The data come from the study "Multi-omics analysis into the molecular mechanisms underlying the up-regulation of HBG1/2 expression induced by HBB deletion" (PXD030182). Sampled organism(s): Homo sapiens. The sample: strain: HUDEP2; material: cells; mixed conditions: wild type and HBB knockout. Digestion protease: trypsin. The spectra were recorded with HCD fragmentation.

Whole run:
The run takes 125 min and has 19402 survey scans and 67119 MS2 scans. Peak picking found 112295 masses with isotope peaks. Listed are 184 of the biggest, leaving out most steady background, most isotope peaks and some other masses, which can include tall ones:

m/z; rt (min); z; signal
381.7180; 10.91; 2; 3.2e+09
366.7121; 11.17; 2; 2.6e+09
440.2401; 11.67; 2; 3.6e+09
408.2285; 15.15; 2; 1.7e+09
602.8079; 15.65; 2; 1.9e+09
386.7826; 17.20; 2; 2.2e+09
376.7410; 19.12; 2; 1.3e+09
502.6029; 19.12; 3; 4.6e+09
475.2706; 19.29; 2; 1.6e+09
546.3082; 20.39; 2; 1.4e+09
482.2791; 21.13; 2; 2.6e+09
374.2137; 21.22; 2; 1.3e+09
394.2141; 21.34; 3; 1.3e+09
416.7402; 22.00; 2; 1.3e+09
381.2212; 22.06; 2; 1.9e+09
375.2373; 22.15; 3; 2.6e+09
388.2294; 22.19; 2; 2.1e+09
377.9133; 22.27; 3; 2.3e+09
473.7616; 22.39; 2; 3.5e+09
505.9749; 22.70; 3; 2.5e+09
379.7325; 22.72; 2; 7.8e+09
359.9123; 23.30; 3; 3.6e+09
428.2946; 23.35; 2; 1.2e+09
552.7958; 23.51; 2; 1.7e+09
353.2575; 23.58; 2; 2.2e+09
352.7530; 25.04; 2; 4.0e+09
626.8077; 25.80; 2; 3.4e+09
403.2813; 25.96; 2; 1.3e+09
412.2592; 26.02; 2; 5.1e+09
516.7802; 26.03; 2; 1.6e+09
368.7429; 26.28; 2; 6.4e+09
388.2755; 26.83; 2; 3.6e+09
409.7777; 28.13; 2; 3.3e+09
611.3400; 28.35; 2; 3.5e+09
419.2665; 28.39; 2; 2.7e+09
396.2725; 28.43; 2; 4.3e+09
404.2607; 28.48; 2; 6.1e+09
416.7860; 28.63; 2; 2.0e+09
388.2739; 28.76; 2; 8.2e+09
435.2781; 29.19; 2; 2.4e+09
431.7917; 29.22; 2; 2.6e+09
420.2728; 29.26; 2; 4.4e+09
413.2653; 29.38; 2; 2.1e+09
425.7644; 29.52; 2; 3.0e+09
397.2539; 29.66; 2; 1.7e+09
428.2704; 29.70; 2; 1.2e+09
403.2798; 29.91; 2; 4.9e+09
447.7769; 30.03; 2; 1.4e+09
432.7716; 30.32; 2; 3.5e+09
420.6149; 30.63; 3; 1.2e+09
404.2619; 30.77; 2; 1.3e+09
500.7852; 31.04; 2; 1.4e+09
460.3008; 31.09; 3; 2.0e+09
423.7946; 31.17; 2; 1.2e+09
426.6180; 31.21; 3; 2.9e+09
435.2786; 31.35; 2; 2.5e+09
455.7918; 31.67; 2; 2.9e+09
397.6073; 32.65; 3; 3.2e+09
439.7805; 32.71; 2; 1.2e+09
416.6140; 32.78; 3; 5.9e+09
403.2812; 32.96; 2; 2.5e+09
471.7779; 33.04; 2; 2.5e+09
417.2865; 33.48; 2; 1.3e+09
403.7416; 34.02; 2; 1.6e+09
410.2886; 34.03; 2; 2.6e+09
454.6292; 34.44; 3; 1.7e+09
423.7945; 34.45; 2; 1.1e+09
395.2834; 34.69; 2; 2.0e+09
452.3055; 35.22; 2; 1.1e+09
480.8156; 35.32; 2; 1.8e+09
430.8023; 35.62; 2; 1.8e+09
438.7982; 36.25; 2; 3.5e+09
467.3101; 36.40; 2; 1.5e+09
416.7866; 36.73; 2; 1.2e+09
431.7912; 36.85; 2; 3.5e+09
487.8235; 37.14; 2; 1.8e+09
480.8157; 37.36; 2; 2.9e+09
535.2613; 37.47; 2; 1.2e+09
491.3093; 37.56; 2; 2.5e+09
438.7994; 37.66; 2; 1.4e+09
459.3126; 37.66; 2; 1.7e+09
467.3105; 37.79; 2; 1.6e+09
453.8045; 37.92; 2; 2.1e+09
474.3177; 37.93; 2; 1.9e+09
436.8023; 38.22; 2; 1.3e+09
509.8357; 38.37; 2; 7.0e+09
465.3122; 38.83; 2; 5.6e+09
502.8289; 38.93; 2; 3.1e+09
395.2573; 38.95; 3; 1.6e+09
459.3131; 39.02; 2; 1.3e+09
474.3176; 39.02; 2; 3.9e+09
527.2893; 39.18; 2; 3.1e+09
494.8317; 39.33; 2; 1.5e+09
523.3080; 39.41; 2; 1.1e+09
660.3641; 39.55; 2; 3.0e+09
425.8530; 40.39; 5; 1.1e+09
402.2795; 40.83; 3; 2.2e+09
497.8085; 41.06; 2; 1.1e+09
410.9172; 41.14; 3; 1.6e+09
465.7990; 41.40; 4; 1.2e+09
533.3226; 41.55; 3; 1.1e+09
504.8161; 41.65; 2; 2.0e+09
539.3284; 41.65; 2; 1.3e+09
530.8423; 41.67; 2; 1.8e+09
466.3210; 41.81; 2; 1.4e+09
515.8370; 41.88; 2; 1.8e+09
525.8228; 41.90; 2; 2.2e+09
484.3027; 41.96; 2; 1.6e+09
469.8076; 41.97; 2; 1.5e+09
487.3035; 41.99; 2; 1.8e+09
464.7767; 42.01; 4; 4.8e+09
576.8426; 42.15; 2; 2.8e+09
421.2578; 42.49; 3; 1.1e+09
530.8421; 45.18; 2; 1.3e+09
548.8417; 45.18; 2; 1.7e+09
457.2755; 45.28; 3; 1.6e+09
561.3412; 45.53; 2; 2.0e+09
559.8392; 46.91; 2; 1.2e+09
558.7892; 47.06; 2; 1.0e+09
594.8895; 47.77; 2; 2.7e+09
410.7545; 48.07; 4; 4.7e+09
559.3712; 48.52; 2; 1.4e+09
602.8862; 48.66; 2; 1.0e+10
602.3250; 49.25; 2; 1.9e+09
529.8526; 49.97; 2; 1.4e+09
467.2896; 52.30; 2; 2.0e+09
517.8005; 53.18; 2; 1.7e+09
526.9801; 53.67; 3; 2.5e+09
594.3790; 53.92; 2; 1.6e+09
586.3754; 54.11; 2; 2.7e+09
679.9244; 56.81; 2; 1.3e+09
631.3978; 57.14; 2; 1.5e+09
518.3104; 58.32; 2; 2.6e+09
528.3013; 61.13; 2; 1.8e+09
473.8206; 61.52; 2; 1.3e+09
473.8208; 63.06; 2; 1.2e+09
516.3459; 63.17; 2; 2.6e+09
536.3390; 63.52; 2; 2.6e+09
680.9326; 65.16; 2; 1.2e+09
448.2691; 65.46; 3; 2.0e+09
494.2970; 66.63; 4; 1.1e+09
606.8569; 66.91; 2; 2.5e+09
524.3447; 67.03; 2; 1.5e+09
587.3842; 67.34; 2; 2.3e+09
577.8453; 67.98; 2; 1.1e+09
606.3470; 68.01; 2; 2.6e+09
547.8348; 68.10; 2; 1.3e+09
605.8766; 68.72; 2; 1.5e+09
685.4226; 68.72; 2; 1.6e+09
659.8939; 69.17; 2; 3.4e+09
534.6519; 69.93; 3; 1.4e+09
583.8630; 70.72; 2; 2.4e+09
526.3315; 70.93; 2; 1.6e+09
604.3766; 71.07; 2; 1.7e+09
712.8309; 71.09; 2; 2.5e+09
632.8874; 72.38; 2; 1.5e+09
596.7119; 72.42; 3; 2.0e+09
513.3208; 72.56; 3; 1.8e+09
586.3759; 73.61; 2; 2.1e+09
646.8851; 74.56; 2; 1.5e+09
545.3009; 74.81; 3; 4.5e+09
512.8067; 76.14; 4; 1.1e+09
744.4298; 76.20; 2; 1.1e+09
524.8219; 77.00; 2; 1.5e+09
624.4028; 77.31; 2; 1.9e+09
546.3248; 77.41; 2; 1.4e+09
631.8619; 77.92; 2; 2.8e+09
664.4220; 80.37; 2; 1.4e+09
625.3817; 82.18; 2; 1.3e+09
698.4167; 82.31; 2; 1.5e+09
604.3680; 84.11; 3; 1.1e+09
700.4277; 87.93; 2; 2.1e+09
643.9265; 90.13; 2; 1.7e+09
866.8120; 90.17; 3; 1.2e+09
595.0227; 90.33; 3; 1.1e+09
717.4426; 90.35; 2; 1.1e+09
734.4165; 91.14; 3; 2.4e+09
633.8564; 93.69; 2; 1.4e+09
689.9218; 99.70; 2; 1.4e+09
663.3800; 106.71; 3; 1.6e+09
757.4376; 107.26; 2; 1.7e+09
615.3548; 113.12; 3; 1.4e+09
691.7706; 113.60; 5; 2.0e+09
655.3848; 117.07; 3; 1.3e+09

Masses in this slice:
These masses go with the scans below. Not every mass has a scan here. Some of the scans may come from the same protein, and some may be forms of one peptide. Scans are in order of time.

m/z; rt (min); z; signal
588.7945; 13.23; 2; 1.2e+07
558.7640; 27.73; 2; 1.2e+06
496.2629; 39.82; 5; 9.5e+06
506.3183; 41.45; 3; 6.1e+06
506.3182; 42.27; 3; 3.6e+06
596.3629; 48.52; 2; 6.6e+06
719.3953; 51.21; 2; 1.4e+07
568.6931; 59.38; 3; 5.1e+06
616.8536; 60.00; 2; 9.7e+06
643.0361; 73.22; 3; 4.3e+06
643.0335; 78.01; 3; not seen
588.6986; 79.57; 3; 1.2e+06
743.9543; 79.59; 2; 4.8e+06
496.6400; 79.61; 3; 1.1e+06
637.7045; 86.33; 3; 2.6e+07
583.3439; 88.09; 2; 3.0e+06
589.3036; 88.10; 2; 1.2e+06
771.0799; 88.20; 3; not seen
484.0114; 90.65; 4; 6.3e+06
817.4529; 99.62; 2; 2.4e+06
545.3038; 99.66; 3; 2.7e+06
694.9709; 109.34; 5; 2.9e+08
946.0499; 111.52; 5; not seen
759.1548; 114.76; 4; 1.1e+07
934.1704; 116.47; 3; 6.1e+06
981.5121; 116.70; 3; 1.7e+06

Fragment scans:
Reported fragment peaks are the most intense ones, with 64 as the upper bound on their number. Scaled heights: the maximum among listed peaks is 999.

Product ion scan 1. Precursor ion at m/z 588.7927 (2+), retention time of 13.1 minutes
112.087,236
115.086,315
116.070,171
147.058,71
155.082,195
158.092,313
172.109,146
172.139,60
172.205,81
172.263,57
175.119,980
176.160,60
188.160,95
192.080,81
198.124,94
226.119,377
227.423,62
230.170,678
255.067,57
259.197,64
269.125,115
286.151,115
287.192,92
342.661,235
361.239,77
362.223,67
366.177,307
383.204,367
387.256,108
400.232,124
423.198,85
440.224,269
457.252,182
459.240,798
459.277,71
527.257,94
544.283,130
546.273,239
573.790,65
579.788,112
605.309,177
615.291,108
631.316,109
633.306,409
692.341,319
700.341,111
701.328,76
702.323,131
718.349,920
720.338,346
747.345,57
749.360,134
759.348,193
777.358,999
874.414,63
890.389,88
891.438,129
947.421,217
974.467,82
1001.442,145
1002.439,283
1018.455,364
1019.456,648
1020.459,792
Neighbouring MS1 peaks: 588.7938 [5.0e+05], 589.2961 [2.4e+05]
Possible sequences:
1. (tmt)-GGDSSSGPQR (confidence 0.99)
Source protein: Vacuolar ATPase assembly protein VMA12 (VMA12, Q8N511)
Peak labels:
R-NH3 immonium: 112.087
int GP: 155.082
y1-NH3: 158.092
y1: 175.119
int PQ-CO: 198.124
int PQ: 226.119
tag ion: 230.170
a1: 259.197
y2-NH3: 286.151
b1: 287.192
y3-NH3: 383.204
y3: 400.232
y4-NH3: 440.224
y4: 457.252
b3: 459.240
y5-NH3: 527.257
y5: 544.283
b4: 546.273
prec-H2O(2+): 579.788
a5: 605.309
b5-H2O: 615.291
y6: 631.316
b5: 633.306
a6: 692.341
y7-H2O: 700.341
y7-NH3: 701.328
b6-H2O: 702.323
y7: 718.349
b6: 720.338
a7: 749.360
b7-H2O: 759.348
b7: 777.358
b8: 874.414
y9: 890.389

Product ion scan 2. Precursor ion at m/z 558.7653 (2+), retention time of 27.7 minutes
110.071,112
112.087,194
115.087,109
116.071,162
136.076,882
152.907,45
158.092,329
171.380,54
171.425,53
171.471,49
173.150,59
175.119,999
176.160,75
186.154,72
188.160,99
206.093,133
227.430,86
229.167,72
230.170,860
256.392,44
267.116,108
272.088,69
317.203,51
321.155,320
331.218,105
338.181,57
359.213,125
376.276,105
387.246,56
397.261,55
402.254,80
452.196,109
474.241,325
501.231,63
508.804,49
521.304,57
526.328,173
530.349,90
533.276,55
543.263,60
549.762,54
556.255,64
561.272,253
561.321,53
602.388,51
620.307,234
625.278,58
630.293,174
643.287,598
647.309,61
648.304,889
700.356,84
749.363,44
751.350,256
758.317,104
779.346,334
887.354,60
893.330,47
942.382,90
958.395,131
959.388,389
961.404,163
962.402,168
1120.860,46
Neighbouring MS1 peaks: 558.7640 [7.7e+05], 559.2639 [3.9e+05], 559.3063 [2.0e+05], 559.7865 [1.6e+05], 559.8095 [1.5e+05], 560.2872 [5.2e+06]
Possible sequences:
1. (tmt)-EDSSMYR (confidence 0.99)
Source protein: Polyphosphoinositide phosphatase (FIG4, Q92562)
Peak labels:
R-NH3 immonium: 112.087
Y immonium: 136.076
y1-NH3: 158.092
y1: 175.119
tag ion: 230.170
y2-NH3: 321.155
a1: 331.218
y2: 338.181
b1: 359.213
y3-NH3: 452.196
b2: 474.241
a3: 533.276
b3-H2O: 543.263
prec-H2O(2+): 549.762
y4: 556.255
b3: 561.272
a4: 620.307
y5-H2O: 625.278
b4-H2O: 630.293
y5: 643.287
b4: 648.304
a5: 751.350
y6: 758.317
b5: 779.346

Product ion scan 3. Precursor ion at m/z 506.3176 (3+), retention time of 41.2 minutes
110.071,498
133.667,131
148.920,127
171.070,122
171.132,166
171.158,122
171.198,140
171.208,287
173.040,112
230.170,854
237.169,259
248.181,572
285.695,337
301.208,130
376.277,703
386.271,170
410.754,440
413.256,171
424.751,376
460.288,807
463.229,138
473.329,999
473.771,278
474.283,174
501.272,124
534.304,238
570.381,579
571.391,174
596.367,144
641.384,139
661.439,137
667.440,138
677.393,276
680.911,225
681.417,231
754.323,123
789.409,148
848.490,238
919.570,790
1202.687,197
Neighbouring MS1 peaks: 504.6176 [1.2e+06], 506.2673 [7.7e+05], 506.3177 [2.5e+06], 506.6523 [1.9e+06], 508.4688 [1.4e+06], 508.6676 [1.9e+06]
Possible sequences:
1. (tmt)-RPGPGPGVPPK(tmt) (confidence 0.98)
Source protein: DNA polymerase delta catalytic subunit (POLD1, P28340)
Peak labels:
tag ion: 230.170
y2(2+): 237.169
y3(2+): 285.695
y1: 376.277
b1: 386.271
b7(2+): 424.751
int PGPGPG: 463.229
y2: 473.329
b8(2+): 474.283
y3: 570.381
b5-NH3: 677.393
b7: 848.490

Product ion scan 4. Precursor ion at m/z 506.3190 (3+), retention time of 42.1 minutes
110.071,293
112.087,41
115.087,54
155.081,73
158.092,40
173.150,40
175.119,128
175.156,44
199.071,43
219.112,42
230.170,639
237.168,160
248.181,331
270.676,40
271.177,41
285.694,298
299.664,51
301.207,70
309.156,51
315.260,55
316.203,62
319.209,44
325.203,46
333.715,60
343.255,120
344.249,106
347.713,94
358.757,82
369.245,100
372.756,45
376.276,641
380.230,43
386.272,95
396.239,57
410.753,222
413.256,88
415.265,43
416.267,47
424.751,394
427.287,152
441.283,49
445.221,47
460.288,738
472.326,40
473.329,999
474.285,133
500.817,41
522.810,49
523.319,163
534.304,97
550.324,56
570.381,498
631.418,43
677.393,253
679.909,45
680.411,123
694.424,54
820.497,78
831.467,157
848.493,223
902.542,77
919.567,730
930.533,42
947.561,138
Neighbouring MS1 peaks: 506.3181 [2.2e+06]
The same precursor as scan 3. Shared peaks include scan 3's b7, b7(2+), b8(2+), y1, y2, y2(2+), y3 and y3(2+).
Possible sequences:
1. (tmt)-RPGPGPGVPPK(tmt) (confidence 0.99)
Source protein: DNA polymerase delta catalytic subunit (POLD1, P28340)
Peak labels:
R-NH3 immonium: 112.087
int PG: 155.081
tag ion: 230.170
y2(2+): 237.168
b3(2+): 270.676
y3(2+): 285.694
int PGPG: 309.156
b5(2+): 347.713
y1: 376.276
b1: 386.272
b6(2+): 396.239
b7(2+): 424.751
y2: 473.329
b8(2+): 474.285
b9(2+): 522.810
b3-NH3: 523.319
y3: 570.381
b5-NH3: 677.393
b5: 694.424
a7: 820.497
b7-NH3: 831.467
b7: 848.493
a8: 919.567
b8-NH3: 930.533
b8: 947.561

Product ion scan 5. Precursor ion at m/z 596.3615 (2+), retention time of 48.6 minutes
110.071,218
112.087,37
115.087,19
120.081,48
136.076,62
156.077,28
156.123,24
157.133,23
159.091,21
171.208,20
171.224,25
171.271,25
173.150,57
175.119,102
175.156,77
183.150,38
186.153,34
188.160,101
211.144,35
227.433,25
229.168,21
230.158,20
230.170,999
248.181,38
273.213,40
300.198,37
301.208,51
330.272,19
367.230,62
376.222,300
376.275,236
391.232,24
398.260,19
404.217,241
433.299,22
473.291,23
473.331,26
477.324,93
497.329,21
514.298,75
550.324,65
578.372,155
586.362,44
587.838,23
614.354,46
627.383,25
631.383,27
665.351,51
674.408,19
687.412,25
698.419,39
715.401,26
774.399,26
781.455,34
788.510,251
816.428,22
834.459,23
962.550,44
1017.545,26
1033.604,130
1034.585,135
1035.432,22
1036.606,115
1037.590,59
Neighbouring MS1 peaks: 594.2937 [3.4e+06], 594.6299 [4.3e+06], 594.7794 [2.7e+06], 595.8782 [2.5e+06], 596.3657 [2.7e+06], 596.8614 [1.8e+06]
Possible sequences:
1. (tmt)-AQNATTK(tmt) (confidence 0.40)
2. another sequence or form (confidence 0.60)
Source protein: Melanoma-associated antigen D1 (MAGED1, Q9Y5V3), if the peptide is right
Peak labels:
tag ion: 230.170
a1: 273.213
b1: 301.208
y1: 376.275
y2: 477.324
y3: 578.372
prec-NH3(2+): 587.838
b4: 614.354
b5: 715.401
b6: 816.428

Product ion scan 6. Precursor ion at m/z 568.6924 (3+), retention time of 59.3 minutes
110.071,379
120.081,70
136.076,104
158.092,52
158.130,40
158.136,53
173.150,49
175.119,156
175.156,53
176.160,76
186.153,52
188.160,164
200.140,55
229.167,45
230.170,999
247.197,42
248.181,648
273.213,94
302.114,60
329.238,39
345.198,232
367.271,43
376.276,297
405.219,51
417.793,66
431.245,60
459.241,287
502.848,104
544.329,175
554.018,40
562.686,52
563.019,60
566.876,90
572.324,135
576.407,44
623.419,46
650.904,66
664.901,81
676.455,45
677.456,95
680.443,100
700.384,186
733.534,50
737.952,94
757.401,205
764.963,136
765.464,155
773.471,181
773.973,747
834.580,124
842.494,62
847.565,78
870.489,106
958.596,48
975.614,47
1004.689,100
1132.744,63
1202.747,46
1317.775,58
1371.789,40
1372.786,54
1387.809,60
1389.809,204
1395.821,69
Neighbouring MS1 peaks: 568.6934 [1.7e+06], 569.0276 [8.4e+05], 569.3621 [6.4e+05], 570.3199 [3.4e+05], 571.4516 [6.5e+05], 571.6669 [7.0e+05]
Possible sequences: not identified

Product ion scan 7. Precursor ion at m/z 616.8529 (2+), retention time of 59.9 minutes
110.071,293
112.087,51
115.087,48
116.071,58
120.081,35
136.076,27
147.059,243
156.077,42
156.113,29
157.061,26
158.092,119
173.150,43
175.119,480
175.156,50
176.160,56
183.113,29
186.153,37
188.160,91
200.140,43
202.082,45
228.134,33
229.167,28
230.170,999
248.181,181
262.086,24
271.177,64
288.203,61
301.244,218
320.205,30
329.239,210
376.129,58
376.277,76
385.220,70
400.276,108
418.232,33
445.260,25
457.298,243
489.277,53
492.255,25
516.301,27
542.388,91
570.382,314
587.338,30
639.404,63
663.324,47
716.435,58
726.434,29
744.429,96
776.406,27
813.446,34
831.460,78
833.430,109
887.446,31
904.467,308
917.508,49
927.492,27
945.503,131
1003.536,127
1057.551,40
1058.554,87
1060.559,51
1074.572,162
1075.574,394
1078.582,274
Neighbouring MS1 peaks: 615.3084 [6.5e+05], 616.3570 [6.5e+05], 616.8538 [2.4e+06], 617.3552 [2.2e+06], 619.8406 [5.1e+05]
Possible sequences:
1. [+229.1629]-VAGLC[+71.0371]SNIR (confidence 0.90)
Source protein: DNA polymerase delta catalytic subunit (POLD1, P28340)
Peak labels:
R-NH3 immonium: 112.087
y1-NH3: 158.092
y1: 175.119
int NI-CO: 200.140
int SN: 202.082
int NI: 228.134
tag ion: 230.170
int C[+71.0371]S: 262.086
y2-NH3: 271.177
y2: 288.203
a1: 301.244
b1: 329.239
int C[+71.0371]SN: 376.129
y3-NH3: 385.220
b2: 400.276
b3: 457.298
y4: 489.277
a4: 542.388
b4: 570.382
y5: 663.324
a5: 716.435
b5: 744.429
y6: 776.406
b6-H2O: 813.446
b6: 831.460
y7: 833.430
y8-NH3: 887.446
y8: 904.467
a7: 917.508
b7-H2O: 927.492
b7: 945.503

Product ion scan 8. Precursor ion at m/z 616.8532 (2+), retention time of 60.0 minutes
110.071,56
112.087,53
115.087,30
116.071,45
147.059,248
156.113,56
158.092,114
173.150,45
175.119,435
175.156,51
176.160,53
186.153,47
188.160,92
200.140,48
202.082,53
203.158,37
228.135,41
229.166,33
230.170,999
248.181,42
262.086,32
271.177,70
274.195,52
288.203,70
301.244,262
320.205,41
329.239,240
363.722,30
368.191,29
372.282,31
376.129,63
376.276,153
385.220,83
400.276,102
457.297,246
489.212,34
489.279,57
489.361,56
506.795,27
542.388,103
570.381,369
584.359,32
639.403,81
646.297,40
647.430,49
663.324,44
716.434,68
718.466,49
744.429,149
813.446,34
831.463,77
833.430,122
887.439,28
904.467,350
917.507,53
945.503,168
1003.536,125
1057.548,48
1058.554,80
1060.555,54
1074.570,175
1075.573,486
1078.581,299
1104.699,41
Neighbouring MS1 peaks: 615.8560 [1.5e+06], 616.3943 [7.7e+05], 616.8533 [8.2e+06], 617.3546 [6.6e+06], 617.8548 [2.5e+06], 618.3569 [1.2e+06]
Same precursor as scan 7 and at about the same time. The peaks in common include that scan's b6, b7, y1, y2, y4, y5, y7 and y8.
Possible sequences:
1. [+229.1629]-VAGLC[+71.0371]SNIR (confidence 0.90)
Source protein: DNA polymerase delta catalytic subunit (POLD1, P28340)
Peak labels:
R-NH3 immonium: 112.087
y1-NH3: 158.092
y1: 175.119
int NI-CO: 200.140
int SN: 202.082
int NI: 228.135
tag ion: 230.170
int C[+71.0371]S: 262.086
y2-NH3: 271.177
y2: 288.203
a1: 301.244
b1: 329.239
a2: 372.282
int C[+71.0371]SN: 376.129
y3-NH3: 385.220
b2: 400.276
b3: 457.297
int LC[+71.0371]SN: 489.212
y4: 489.279
a4: 542.388
b4: 570.381
y5-NH3: 646.297
y5: 663.324
a5: 716.434
b5: 744.429
b6-H2O: 813.446
b6: 831.463
y7: 833.430
y8-NH3: 887.439
y8: 904.467
a7: 917.507
b7: 945.503

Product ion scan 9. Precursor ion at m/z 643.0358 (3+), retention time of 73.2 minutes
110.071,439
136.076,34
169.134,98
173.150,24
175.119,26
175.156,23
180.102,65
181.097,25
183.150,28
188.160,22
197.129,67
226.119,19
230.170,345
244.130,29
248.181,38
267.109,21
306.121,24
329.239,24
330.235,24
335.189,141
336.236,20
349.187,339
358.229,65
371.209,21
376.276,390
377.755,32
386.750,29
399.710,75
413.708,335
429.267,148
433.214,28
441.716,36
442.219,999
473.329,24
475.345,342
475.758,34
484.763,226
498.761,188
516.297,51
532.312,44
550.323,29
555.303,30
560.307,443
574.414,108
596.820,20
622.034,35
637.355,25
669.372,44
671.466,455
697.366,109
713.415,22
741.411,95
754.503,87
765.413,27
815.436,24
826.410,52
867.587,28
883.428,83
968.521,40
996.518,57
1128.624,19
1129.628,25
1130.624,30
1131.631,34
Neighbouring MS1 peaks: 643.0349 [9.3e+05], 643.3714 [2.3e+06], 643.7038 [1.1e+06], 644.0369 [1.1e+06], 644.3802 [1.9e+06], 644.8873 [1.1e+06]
Possible sequences:
1. (tmt)-QAMHEGLLM(ox)PVVK(tmt) (confidence 0.99)
Source protein: DNA polymerase delta catalytic subunit (POLD1, P28340)
Peak labels:
H immonium: 110.071
int PV-CO: 169.134
int PV: 197.129
tag ion: 230.170
int HE: 267.109
a1: 330.235
y4(2+): 336.236
b4(2+): 349.187
b1: 358.229
y1: 376.276
b5(2+): 413.708
b2: 429.267
b6-H2O(2+): 433.214
b6(2+): 442.219
y2: 475.345
b7(2+): 498.761
a3: 532.312
b8(2+): 555.303
b3: 560.307
y3: 574.414
prec-NH3(3+): 637.355
a4: 669.372
y4: 671.466
b4: 697.366
y11-NH3(2+): 741.411
y5-CH4SO: 754.503
b5: 826.410
y6-CH4SO: 867.587
b6: 883.428
a7: 968.521
b7: 996.518

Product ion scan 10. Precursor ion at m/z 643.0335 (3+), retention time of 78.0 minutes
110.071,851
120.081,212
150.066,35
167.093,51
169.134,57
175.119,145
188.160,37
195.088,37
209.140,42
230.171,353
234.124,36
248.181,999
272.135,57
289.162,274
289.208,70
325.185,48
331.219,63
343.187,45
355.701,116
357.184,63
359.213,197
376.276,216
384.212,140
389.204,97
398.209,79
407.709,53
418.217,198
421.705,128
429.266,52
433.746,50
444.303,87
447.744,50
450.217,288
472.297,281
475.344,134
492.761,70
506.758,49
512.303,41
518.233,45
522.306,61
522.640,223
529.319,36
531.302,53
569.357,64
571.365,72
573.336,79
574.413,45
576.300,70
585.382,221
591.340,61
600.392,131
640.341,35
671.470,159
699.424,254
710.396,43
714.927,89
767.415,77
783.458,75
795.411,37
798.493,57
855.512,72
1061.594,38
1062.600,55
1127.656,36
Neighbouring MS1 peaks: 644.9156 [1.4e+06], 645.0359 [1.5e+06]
Same precursor as scan 9, but 5 min later. A modification may sit on another residue here, which would move the fragments between the two sites. Recurring here: scan 9's b2, y1, y2, y3 and y4.
Possible sequences:
1. (tmt)-QAM(ox)HEGLLMPVVK(tmt) (confidence 0.99)
Source protein: DNA polymerase delta catalytic subunit (POLD1, P28340)
Peak labels:
H immonium: 110.071
tag ion: 230.171
b4(2+): 357.184
y1: 376.276
b5(2+): 421.705
b2: 429.266
b6(2+): 450.217
y2: 475.344
b7(2+): 506.758
b3-CH4SO: 512.303
y3: 574.413
b3: 576.300
y4: 671.470
b12-H2O(2+): 767.415
b8-CH4SO: 1061.594

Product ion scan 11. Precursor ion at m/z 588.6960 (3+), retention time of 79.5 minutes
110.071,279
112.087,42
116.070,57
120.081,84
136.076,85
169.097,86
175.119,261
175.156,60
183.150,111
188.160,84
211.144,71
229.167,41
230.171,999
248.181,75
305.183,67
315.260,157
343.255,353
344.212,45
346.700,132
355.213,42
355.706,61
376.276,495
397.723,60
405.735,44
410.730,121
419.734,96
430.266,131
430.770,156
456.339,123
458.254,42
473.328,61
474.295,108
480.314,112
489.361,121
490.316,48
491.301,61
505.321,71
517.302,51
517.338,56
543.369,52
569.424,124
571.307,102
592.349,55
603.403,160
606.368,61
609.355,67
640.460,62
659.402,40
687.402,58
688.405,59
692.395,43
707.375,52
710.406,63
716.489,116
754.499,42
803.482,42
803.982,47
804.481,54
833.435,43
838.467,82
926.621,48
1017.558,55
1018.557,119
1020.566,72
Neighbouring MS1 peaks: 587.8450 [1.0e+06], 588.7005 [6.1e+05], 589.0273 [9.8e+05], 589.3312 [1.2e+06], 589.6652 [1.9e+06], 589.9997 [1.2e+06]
Possible sequences:
1. (tmt)-IHETQPLLNLK(tmt) (confidence 0.99)
Source protein: Polycomb group RING finger protein 1 (PCGF1, Q9BSM1)
Peak labels:
H immonium: 110.071
tag ion: 230.171
b3(2+): 305.183
a1: 315.260
b1: 343.255
b4-H2O(2+): 346.700
b4(2+): 355.706
y1: 376.276
b5-H2O(2+): 410.730
b5(2+): 419.734
b2: 480.314
y2: 489.361
y3: 603.403
b3: 609.355
b4-H2O: 692.395
b4: 710.406
y4: 716.489
b5: 838.467
y6: 926.621

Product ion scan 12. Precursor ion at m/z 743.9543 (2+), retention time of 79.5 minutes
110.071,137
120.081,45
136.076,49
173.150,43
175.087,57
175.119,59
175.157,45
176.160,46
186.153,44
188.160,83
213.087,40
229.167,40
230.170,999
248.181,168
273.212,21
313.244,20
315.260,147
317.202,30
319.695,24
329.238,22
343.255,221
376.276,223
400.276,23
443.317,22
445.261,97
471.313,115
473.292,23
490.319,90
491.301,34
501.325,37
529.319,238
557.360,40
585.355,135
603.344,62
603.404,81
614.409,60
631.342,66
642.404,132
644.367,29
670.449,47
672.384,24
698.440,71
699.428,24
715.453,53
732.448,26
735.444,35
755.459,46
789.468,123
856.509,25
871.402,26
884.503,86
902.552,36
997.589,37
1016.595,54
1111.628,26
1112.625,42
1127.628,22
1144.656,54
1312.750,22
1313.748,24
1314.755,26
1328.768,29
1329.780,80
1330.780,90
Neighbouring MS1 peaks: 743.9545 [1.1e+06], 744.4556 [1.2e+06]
Possible sequences:
1. (tmt)-LQNLGELNK(tmt) (confidence 0.99)
Source protein: Sestrin-1 (SESN1, Q9Y6P5)
Peak labels:
tag ion: 230.170
a1: 315.260
b1: 343.255
y1: 376.276
a2: 443.317
b2: 471.313
y2-NH3: 473.292
y2: 490.319
a3: 557.360
b3: 585.355
y3: 603.404
a4: 670.449
b4: 698.440
y4: 732.448
prec-NH3(2+): 735.444
b5: 755.459
y5: 789.468
a6: 856.509
b6: 884.503
y6: 902.552
b7: 997.589
y7: 1016.595
b8: 1111.628
y8-NH3: 1127.628
y8: 1144.656

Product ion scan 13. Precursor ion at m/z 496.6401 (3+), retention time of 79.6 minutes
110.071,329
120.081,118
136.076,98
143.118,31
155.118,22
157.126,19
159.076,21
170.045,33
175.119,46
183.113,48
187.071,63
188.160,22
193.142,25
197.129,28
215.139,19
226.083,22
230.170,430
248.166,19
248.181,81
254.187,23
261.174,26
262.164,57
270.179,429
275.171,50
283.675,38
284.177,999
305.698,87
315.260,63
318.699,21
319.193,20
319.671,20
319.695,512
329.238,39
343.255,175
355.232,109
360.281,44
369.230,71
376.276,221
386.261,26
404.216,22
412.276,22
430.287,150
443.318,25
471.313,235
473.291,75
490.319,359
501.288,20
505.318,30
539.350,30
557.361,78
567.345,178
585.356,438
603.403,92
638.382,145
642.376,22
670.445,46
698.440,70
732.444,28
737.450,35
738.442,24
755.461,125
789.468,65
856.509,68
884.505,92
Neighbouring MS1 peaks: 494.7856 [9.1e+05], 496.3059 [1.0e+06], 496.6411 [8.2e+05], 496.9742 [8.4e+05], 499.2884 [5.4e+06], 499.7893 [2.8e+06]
Possible sequences:
1. (tmt)-LQNLGELNK(tmt) at M+1 (confidence 0.99)
Source protein: Sestrin-1 (SESN1, Q9Y6P5)
Peak labels:
tag ion: 230.170
a1: 315.260
b1: 343.255
y1: 376.276
a2: 443.318
b2: 471.313
y2-NH3: 473.291
y2: 490.319
a3: 557.361
b3-H2O: 567.345
b3: 585.356
y3: 603.403
a4: 670.445
b4: 698.440
y4: 732.444
b5-H2O: 737.450
b5-NH3: 738.442
b5: 755.461
y5: 789.468
a6: 856.509
b6: 884.505

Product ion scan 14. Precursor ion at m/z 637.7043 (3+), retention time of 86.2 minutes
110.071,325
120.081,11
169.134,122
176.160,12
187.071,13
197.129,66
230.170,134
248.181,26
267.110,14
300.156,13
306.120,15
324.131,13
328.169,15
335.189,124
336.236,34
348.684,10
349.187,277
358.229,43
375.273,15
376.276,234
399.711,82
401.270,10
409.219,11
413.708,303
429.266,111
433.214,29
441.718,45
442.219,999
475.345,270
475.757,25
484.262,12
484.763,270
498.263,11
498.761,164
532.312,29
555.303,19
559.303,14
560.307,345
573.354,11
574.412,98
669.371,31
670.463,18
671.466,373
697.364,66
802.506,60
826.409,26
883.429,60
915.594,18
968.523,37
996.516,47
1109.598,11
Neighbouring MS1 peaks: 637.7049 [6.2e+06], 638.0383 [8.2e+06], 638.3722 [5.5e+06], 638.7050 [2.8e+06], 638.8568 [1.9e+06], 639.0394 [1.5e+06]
Compared with scan 10, this peptide measures about 15.99 Da lighter. Shared peaks include that scan's b2, y1, y2, y3 and y4. Moved by the same mass, divided by the ion's charge: that scan's b3 to 560.307, b4(2+) to 349.187, b5(2+) to 413.708, b6(2+) to 442.219, b7(2+) to 498.761.
Possible sequences:
1. (tmt)-QAMHEGLLMPVVK(tmt) (confidence 0.99)
Source protein: DNA polymerase delta catalytic subunit (POLD1, P28340)
Peak labels:
H immonium: 110.071
int PV-CO: 169.134
int EG: 187.071
int PV: 197.129
tag ion: 230.170
int HE: 267.110
int EGL: 300.156
int HEG-H2O: 306.120
int HEG: 324.131
int MPV: 328.169
y4(2+): 336.236
b4(2+): 349.187
b1: 358.229
y1: 376.276
a2: 401.270
b5(2+): 413.708
b2: 429.266
b6-H2O(2+): 433.214
b6(2+): 442.219
y2: 475.345
b7(2+): 498.761
a3: 532.312
b8(2+): 555.303
b3: 560.307
y3: 574.412
a4: 669.371
y4: 671.466
b4: 697.364
y5: 802.506
b5: 826.409
b6: 883.429
y6: 915.594
a7: 968.523
b7: 996.516
b8: 1109.598

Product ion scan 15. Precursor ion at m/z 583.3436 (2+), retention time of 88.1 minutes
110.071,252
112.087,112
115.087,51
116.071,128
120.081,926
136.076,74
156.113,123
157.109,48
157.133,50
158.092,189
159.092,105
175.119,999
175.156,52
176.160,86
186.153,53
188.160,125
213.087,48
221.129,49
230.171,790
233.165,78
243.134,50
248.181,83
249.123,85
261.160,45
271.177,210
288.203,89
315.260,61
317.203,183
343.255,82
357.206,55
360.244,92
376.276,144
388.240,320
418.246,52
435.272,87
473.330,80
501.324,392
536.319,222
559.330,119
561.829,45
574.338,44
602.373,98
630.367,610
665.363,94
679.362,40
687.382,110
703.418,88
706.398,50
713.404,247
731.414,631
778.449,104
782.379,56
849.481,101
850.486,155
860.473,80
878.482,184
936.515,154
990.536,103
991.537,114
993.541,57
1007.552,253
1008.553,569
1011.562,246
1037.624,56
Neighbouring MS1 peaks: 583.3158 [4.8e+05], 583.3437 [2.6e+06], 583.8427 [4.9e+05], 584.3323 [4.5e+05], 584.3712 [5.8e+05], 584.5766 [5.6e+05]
Possible sequences:
1. (tmt)-SALETFLR (confidence 0.99)
Source protein: Histone-lysine N-methyltransferase KMT5C (KMT5C, Q86Y97)
Peak labels:
R-NH3 immonium: 112.087
F immonium: 120.081
y1-H2O: 157.109
y1-NH3: 158.092
y1: 175.119
int TF-CO: 221.129
tag ion: 230.171
int FL-CO: 233.165
int LE: 243.134
int TF: 249.123
int FL: 261.160
y2-NH3: 271.177
y2: 288.203
b1: 317.203
a2: 360.244
b2: 388.240
y3-NH3: 418.246
y3: 435.272
a3: 473.330
b3: 501.324
y4: 536.319
prec-H2O(2+): 574.338
a4: 602.373
b4: 630.367
y5: 665.363
a5: 703.418
b5-H2O: 713.404
b5: 731.414
y6: 778.449
y7: 849.481
a6: 850.486
b6-H2O: 860.473
b6: 878.482

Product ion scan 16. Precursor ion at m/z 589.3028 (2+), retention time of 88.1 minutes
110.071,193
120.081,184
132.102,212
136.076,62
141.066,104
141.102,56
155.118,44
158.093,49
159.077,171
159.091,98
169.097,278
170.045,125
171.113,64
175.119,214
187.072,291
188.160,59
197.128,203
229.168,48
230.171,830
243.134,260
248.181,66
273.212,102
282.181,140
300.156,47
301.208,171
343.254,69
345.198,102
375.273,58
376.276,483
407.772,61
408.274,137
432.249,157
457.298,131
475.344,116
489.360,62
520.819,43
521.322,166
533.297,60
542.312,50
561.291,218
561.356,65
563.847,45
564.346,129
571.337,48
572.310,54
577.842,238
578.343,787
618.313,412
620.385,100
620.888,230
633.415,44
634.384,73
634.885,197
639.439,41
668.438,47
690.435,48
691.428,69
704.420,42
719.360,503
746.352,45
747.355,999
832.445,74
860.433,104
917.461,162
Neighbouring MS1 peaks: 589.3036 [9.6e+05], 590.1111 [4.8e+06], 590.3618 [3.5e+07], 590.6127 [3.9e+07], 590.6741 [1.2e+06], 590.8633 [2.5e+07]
Possible sequences:
1. (tmt)-AMEGELGEL (confidence 0.99)
Source protein: Vacuolar ATPase assembly protein VMA12 (VMA12, Q8N511)
Peak labels:
y1: 132.102
tag ion: 230.171
y2-H2O: 243.134
a1: 273.212
y3-H2O: 300.156
b1: 301.208
b2: 432.249
a3: 533.297
b3: 561.291
b4: 618.313
a5: 719.360
y7: 746.352
b5: 747.355
a6: 832.445
b6: 860.433
b7: 917.461

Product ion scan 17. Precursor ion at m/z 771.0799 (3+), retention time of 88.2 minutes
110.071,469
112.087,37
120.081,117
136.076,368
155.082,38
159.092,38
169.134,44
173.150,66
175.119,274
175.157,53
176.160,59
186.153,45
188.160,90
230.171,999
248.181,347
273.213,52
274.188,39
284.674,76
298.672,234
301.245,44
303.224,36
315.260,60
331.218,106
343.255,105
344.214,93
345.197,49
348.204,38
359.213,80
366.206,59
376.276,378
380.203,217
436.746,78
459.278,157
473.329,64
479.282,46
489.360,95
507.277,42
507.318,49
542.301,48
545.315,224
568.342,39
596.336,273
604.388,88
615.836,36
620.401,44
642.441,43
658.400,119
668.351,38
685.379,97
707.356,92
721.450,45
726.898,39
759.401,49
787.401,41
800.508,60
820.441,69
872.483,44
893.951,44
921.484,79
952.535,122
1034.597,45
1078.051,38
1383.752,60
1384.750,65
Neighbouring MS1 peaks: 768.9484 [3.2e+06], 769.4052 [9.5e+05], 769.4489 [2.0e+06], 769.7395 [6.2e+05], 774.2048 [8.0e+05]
Possible sequences:
1. (tmt)-TQHYLLQMDGPLPLHYR (confidence 0.95)
Source protein: Sestrin-1 (SESN1, Q9Y6P5)
Peak labels:
H immonium: 110.071
R-NH3 immonium: 112.087
Y immonium: 136.076
y1: 175.119
tag ion: 230.171
b3(2+): 298.672
a1: 303.224
b1: 331.218
int PLH: 348.204
b4(2+): 380.203
b5(2+): 436.746
b2: 459.278
a3: 568.342
b3: 596.336
y5-NH3: 668.351
y5: 685.379
b4: 759.401
b5: 872.483
y8: 952.535

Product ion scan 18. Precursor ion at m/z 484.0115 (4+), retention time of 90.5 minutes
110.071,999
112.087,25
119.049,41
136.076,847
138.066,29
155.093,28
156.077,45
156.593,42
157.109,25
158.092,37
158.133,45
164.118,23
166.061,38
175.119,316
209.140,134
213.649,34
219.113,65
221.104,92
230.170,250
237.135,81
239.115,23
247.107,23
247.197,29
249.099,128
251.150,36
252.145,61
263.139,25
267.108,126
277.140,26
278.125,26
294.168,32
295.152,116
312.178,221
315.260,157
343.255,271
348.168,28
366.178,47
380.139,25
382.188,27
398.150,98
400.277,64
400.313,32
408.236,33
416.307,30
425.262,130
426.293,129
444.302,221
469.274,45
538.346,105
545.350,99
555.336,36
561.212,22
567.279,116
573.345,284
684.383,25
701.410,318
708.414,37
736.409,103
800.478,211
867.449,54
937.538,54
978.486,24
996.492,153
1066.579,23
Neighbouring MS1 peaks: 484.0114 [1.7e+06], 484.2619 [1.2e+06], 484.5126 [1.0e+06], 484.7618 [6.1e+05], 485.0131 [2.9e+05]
Possible sequences:
1. (tmt)-ITEYMEHVYLIHR (confidence 0.99)
Source protein: Oxysterol-binding protein-related protein 2 (OSBPL2, Q9H1P3)
Peak labels:
H immonium: 110.071
R-NH3 immonium: 112.087
Y immonium: 136.076
y2(2+): 156.593
y1-H2O: 157.109
y1-NH3: 158.092
y1: 175.119
int HV-CO: 209.140
tag ion: 230.170
int HV: 237.135
int EH-CO: 239.115
int EH-H2O: 249.099
int IH: 251.150
int VY: 263.139
int EH: 267.108
y2-H2O: 294.168
y2-NH3: 295.152
y2: 312.178
a1: 315.260
b1: 343.255
int EHV-H2O: 348.168
int EHV: 366.178
int MEH-H2O: 380.139
int MEH: 398.150
y3-NH3: 408.236
a2: 416.307
y3: 425.262
b2-H2O: 426.293
b2: 444.302
y7(2+): 469.274
y4: 538.346
a3: 545.350
b3-H2O: 555.336
int YMEH: 561.212
b7(2+): 567.279
b3: 573.345
y5-NH3: 684.383
y5: 701.410
a4: 708.414
b4: 736.409
y6: 800.478
b5: 867.449
y7: 937.538
b6-H2O: 978.486
b6: 996.492
y8: 1066.579

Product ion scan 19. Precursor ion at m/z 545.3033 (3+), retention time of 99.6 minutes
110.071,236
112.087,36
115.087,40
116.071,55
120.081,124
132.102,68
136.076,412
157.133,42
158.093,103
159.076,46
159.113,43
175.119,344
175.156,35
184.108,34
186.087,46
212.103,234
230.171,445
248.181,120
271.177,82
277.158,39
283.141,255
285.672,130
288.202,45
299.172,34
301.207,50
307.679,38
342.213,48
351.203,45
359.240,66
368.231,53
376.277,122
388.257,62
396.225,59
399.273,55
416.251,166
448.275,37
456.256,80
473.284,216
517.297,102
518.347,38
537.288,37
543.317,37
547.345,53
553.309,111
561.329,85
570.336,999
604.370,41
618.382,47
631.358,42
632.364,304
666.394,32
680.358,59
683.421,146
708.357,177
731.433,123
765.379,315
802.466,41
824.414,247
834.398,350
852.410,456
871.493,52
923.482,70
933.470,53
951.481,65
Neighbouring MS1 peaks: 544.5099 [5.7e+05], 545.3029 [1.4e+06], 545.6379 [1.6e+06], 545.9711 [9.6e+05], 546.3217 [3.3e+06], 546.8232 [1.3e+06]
Possible sequences:
1. (tmt)-WEYGSVLPNALR (confidence 0.99)
Source protein: DNA replication complex GINS protein PSF1 (GINS1, Q14691)
Peak labels:
R-NH3 immonium: 112.087
Y immonium: 136.076
y1-NH3: 158.093
y1: 175.119
int PN-CO: 184.108
int NA: 186.087
int PN: 212.103
tag ion: 230.171
y2-NH3: 271.177
y5-NH3(2+): 277.158
int PNA: 283.141
y5(2+): 285.672
y2: 288.202
int NAL: 299.172
y6(2+): 342.213
y3: 359.240
a1: 388.257
int LPNA: 396.225
b1: 416.251
y4-NH3: 456.256
y4: 473.284
a2: 517.297
y5-NH3: 553.309
y5: 570.336
y6-NH3: 666.394
a3: 680.358
y6: 683.421
b3: 708.357
b4: 765.379
a5: 824.414
b5-H2O: 834.398
b5: 852.410
a6: 923.482
b6-H2O: 933.470
b6: 951.481

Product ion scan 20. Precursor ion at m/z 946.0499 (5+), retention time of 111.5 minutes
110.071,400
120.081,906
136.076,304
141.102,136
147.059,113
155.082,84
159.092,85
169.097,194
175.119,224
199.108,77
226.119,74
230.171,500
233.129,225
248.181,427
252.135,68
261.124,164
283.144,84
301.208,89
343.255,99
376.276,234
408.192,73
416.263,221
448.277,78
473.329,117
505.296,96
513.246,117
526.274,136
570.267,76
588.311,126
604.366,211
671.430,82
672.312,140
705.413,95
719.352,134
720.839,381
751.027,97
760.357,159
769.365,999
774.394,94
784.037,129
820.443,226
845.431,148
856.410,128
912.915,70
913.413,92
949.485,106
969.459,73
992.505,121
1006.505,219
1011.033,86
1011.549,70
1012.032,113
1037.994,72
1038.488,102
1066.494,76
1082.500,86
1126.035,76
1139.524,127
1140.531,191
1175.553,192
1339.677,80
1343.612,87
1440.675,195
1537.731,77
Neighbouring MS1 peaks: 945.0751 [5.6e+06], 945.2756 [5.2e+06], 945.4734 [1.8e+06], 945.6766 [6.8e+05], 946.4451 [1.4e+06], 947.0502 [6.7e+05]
Possible sequences:
1. [+229.1629]-AFGVTDEGFSVC[+71.0371]C[+71.0371]HIHGFAPYFYTPAPPGFGPEHMGDLQR (confidence 0.90)
Source protein: DNA polymerase delta catalytic subunit (POLD1, P28340)
Peak labels:
H immonium: 110.071
F immonium: 120.081
Y immonium: 136.076
int AP-CO: 141.102
int PG: 155.082
int AP: 169.097
y1: 175.119
int TP: 199.108
tag ion: 230.171
int PY-CO: 233.129
int PPG: 252.135
int PY: 261.124
b1: 301.208
int PYF: 408.192
y3: 416.263
b2: 448.277
b3: 505.296
y14(3+): 513.246
y10(2+): 570.267
y5: 588.311
b4: 604.366
y12(2+): 672.312
b5: 705.413
y6: 719.352
y13(2+): 720.839
b18(3+): 760.357
y14(2+): 769.365
b19(3+): 784.037
b6: 820.443
y7: 856.410
b14(2+): 912.915
b14(2+)+i: 913.413
b7: 949.485
b15(2+): 969.459
b8: 1006.505
b16(2+): 1037.994
b16(2+)+i: 1038.488
b17(2+): 1066.494
y9: 1082.500
y10: 1139.524
y20(2+): 1140.531
b19(2+): 1175.553
b11: 1339.677
y12: 1343.612
y13: 1440.675
y14: 1537.731

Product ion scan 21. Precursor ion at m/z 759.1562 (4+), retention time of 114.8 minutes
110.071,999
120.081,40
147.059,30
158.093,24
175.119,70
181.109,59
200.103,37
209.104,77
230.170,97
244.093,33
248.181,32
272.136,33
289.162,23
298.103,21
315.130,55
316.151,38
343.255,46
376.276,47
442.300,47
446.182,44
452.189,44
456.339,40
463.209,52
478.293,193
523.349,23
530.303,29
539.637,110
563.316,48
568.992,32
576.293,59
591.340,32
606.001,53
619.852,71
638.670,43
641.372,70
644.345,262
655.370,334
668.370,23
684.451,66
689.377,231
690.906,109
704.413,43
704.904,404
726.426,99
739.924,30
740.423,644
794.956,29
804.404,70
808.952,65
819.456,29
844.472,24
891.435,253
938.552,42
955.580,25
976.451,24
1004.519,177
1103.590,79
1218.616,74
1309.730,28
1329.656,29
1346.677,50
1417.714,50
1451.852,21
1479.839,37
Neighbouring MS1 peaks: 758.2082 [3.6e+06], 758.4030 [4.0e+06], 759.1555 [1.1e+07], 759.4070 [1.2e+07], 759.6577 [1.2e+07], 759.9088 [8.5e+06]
Possible sequences:
1. [+229.1629]-LLIDRDPEGAVAHAQDVISDLLC[+71.0371]NR (confidence 0.90)
Source protein: DNA polymerase delta catalytic subunit (POLD1, P28340)
Peak labels:
H immonium: 110.071
y1-NH3: 158.093
y1: 175.119
int AH-CO: 181.109
int AQ: 200.103
int AH: 209.104
tag ion: 230.170
int QD: 244.093
y2-NH3: 272.136
y2: 289.162
int AQD: 315.130
int ISD: 316.151
b1: 343.255
y3-NH3: 446.182
int HAQD: 452.189
b2: 456.339
y3: 463.209
b6(2+): 478.293
b13(3+): 539.637
b14(3+): 563.316
y4: 576.293
b8(2+): 591.340
b15(3+): 606.001
b9(2+): 619.852
b16(3+): 644.345
b10(2+): 655.370
b4: 684.451
y5: 689.377
b11(2+): 704.904
b12(2+): 740.423
y6: 804.404
b13(2+): 808.952
b14(2+): 844.472
y7: 891.435
b6-NH3: 938.552
b6: 955.580
y8: 1004.519
y9: 1103.590
y10: 1218.616
b10: 1309.730
y11-NH3: 1329.656
y11: 1346.677
y12: 1417.714
a12: 1451.852
b12: 1479.839

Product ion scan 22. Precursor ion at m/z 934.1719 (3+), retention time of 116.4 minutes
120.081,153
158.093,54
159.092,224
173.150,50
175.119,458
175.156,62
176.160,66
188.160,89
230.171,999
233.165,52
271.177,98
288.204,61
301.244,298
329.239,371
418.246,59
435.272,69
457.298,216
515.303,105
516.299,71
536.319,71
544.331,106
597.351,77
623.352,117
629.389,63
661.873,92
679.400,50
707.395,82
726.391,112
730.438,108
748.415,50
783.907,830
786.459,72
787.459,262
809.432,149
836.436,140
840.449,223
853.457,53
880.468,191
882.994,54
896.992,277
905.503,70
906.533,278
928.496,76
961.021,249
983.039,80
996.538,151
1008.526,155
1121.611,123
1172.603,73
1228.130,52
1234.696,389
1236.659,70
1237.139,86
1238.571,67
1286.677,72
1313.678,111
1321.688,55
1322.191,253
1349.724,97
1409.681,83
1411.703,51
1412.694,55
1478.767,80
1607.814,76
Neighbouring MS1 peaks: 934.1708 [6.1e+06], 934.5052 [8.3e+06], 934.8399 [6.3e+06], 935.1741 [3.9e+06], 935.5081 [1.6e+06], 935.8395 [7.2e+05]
Possible sequences:
1. (tmt)-VQSYEK(tmt)EEDLLQAWSTFIR (confidence 0.99)
Source protein: DNA polymerase delta catalytic subunit (POLD1, P28340)
Peak labels:
F immonium: 120.081
y1-NH3: 158.093
W immonium: 159.092
y1: 175.119
tag ion: 230.171
y2-NH3: 271.177
y2: 288.204
a1: 301.244
b1: 329.239
y3-NH3: 418.246
y3: 435.272
b2: 457.298
y4: 536.319
b3: 544.331
b6(2+): 597.351
y5: 623.352
b7(2+): 661.873
a4: 679.400
b4: 707.395
b8(2+): 726.391
b9(2+): 783.907
y6: 809.432
b5: 836.436
b10(2+): 840.449
y7: 880.468
b11(2+): 896.992
prec-NH3(3+): 928.496
b12(2+): 961.021
y14(2+): 983.039
b13(2+): 996.538
y8: 1008.526
y9: 1121.611
y17(2+): 1172.603
y18-NH3(2+): 1228.130
y10: 1234.696
y11: 1349.724
y12: 1478.767
y13: 1607.814

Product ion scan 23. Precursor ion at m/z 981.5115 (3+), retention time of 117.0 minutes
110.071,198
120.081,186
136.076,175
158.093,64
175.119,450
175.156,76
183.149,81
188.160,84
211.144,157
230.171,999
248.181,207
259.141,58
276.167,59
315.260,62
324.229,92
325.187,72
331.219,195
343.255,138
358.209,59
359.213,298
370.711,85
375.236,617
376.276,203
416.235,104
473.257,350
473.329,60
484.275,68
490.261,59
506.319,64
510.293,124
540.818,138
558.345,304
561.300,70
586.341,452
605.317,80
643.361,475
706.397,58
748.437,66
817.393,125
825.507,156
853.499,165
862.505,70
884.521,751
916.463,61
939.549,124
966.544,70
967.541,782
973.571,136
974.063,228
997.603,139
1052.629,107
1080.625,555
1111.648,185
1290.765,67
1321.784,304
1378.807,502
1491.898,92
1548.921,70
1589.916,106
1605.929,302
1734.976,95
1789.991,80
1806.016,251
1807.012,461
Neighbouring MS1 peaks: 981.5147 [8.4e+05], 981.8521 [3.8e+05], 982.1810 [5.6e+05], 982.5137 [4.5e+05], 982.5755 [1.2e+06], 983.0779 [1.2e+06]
Possible sequences:
1. (tmt)-IM(ox)DPDVITGYNIQNFDLPYLISR (confidence 0.90)
Source protein: DNA polymerase delta catalytic subunit (POLD1, P28340)
Peak labels:
F immonium: 120.081
Y immonium: 136.076
y1-NH3: 158.093
y1: 175.119
tag ion: 230.171
a1: 315.260
b1: 343.255
y3-NH3: 358.209
y3: 375.236
b3: 605.317
y6: 748.437
b5: 817.393
b6: 916.463

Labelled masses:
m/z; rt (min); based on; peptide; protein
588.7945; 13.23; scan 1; (tmt)-GGDSSSGPQR; VMA12
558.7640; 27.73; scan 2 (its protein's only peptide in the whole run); (tmt)-EDSSMYR; FIG4 (rests on one peptide)
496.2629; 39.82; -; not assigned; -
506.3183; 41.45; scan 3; (tmt)-RPGPGPGVPPK(tmt); POLD1
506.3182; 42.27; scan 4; (tmt)-RPGPGPGVPPK(tmt); POLD1
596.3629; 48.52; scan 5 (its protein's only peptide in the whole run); (tmt)-AQNATTK(tmt) (only a guess); MAGED1, if the peptide is right (rests on one peptide)
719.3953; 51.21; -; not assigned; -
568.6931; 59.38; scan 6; not assigned; -
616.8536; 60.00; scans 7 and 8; [+229.1629]-VAGLC[+71.0371]SNIR; POLD1
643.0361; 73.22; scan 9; (tmt)-QAMHEGLLM(ox)PVVK(tmt); POLD1
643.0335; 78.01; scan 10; (tmt)-QAM(ox)HEGLLMPVVK(tmt); POLD1
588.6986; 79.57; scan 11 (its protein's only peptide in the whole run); (tmt)-IHETQPLLNLK(tmt); PCGF1 (rests on one peptide)
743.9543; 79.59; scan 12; (tmt)-LQNLGELNK(tmt); SESN1
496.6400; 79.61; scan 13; (tmt)-LQNLGELNK(tmt) at M+1; SESN1
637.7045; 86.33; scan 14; (tmt)-QAMHEGLLMPVVK(tmt); POLD1
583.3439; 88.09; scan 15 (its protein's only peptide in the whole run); (tmt)-SALETFLR; KMT5C (rests on one peptide)
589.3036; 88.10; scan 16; (tmt)-AMEGELGEL; VMA12
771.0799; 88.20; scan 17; (tmt)-TQHYLLQMDGPLPLHYR; SESN1
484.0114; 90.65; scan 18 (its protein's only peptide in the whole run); (tmt)-ITEYMEHVYLIHR; OSBPL2 (rests on one peptide)
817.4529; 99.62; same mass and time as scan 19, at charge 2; (tmt)-WEYGSVLPNALR; GINS1
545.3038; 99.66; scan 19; (tmt)-WEYGSVLPNALR; GINS1
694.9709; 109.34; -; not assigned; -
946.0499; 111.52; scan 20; [+229.1629]-AFGVTDEGFSVC[+71.0371]C[+71.0371]HIHGFAPYFYTPAPPGFGPEHMGDLQR; POLD1
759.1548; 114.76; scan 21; [+229.1629]-LLIDRDPEGAVAHAQDVISDLLC[+71.0371]NR; POLD1
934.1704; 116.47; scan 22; (tmt)-VQSYEK(tmt)EEDLLQAWSTFIR; POLD1
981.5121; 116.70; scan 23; (tmt)-IM(ox)DPDVITGYNIQNFDLPYLISR; POLD1

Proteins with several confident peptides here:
- Scans 1 and 16: 2 peptides of Vacuolar ATPase assembly protein VMA12 (VMA12, Q8N511). These scans cover residues 44-53 and 200-208 of its 208 residues.
- Scans 3, 4, 7, 8, 9, 10, 14, 20, 21, 22 and 23: 7 peptides of DNA polymerase delta catalytic subunit (POLD1, P28340). These scans cover residues 6-16, 127-166, 368-409, 424-432, 562-574 and 851-875 of its 1107 residues.
- Scans 12, 13 and 17: 2 peptides of Sestrin-1 (SESN1, Q9Y6P5). These scans cover residues 101-117 and 161-169 of its 492 residues.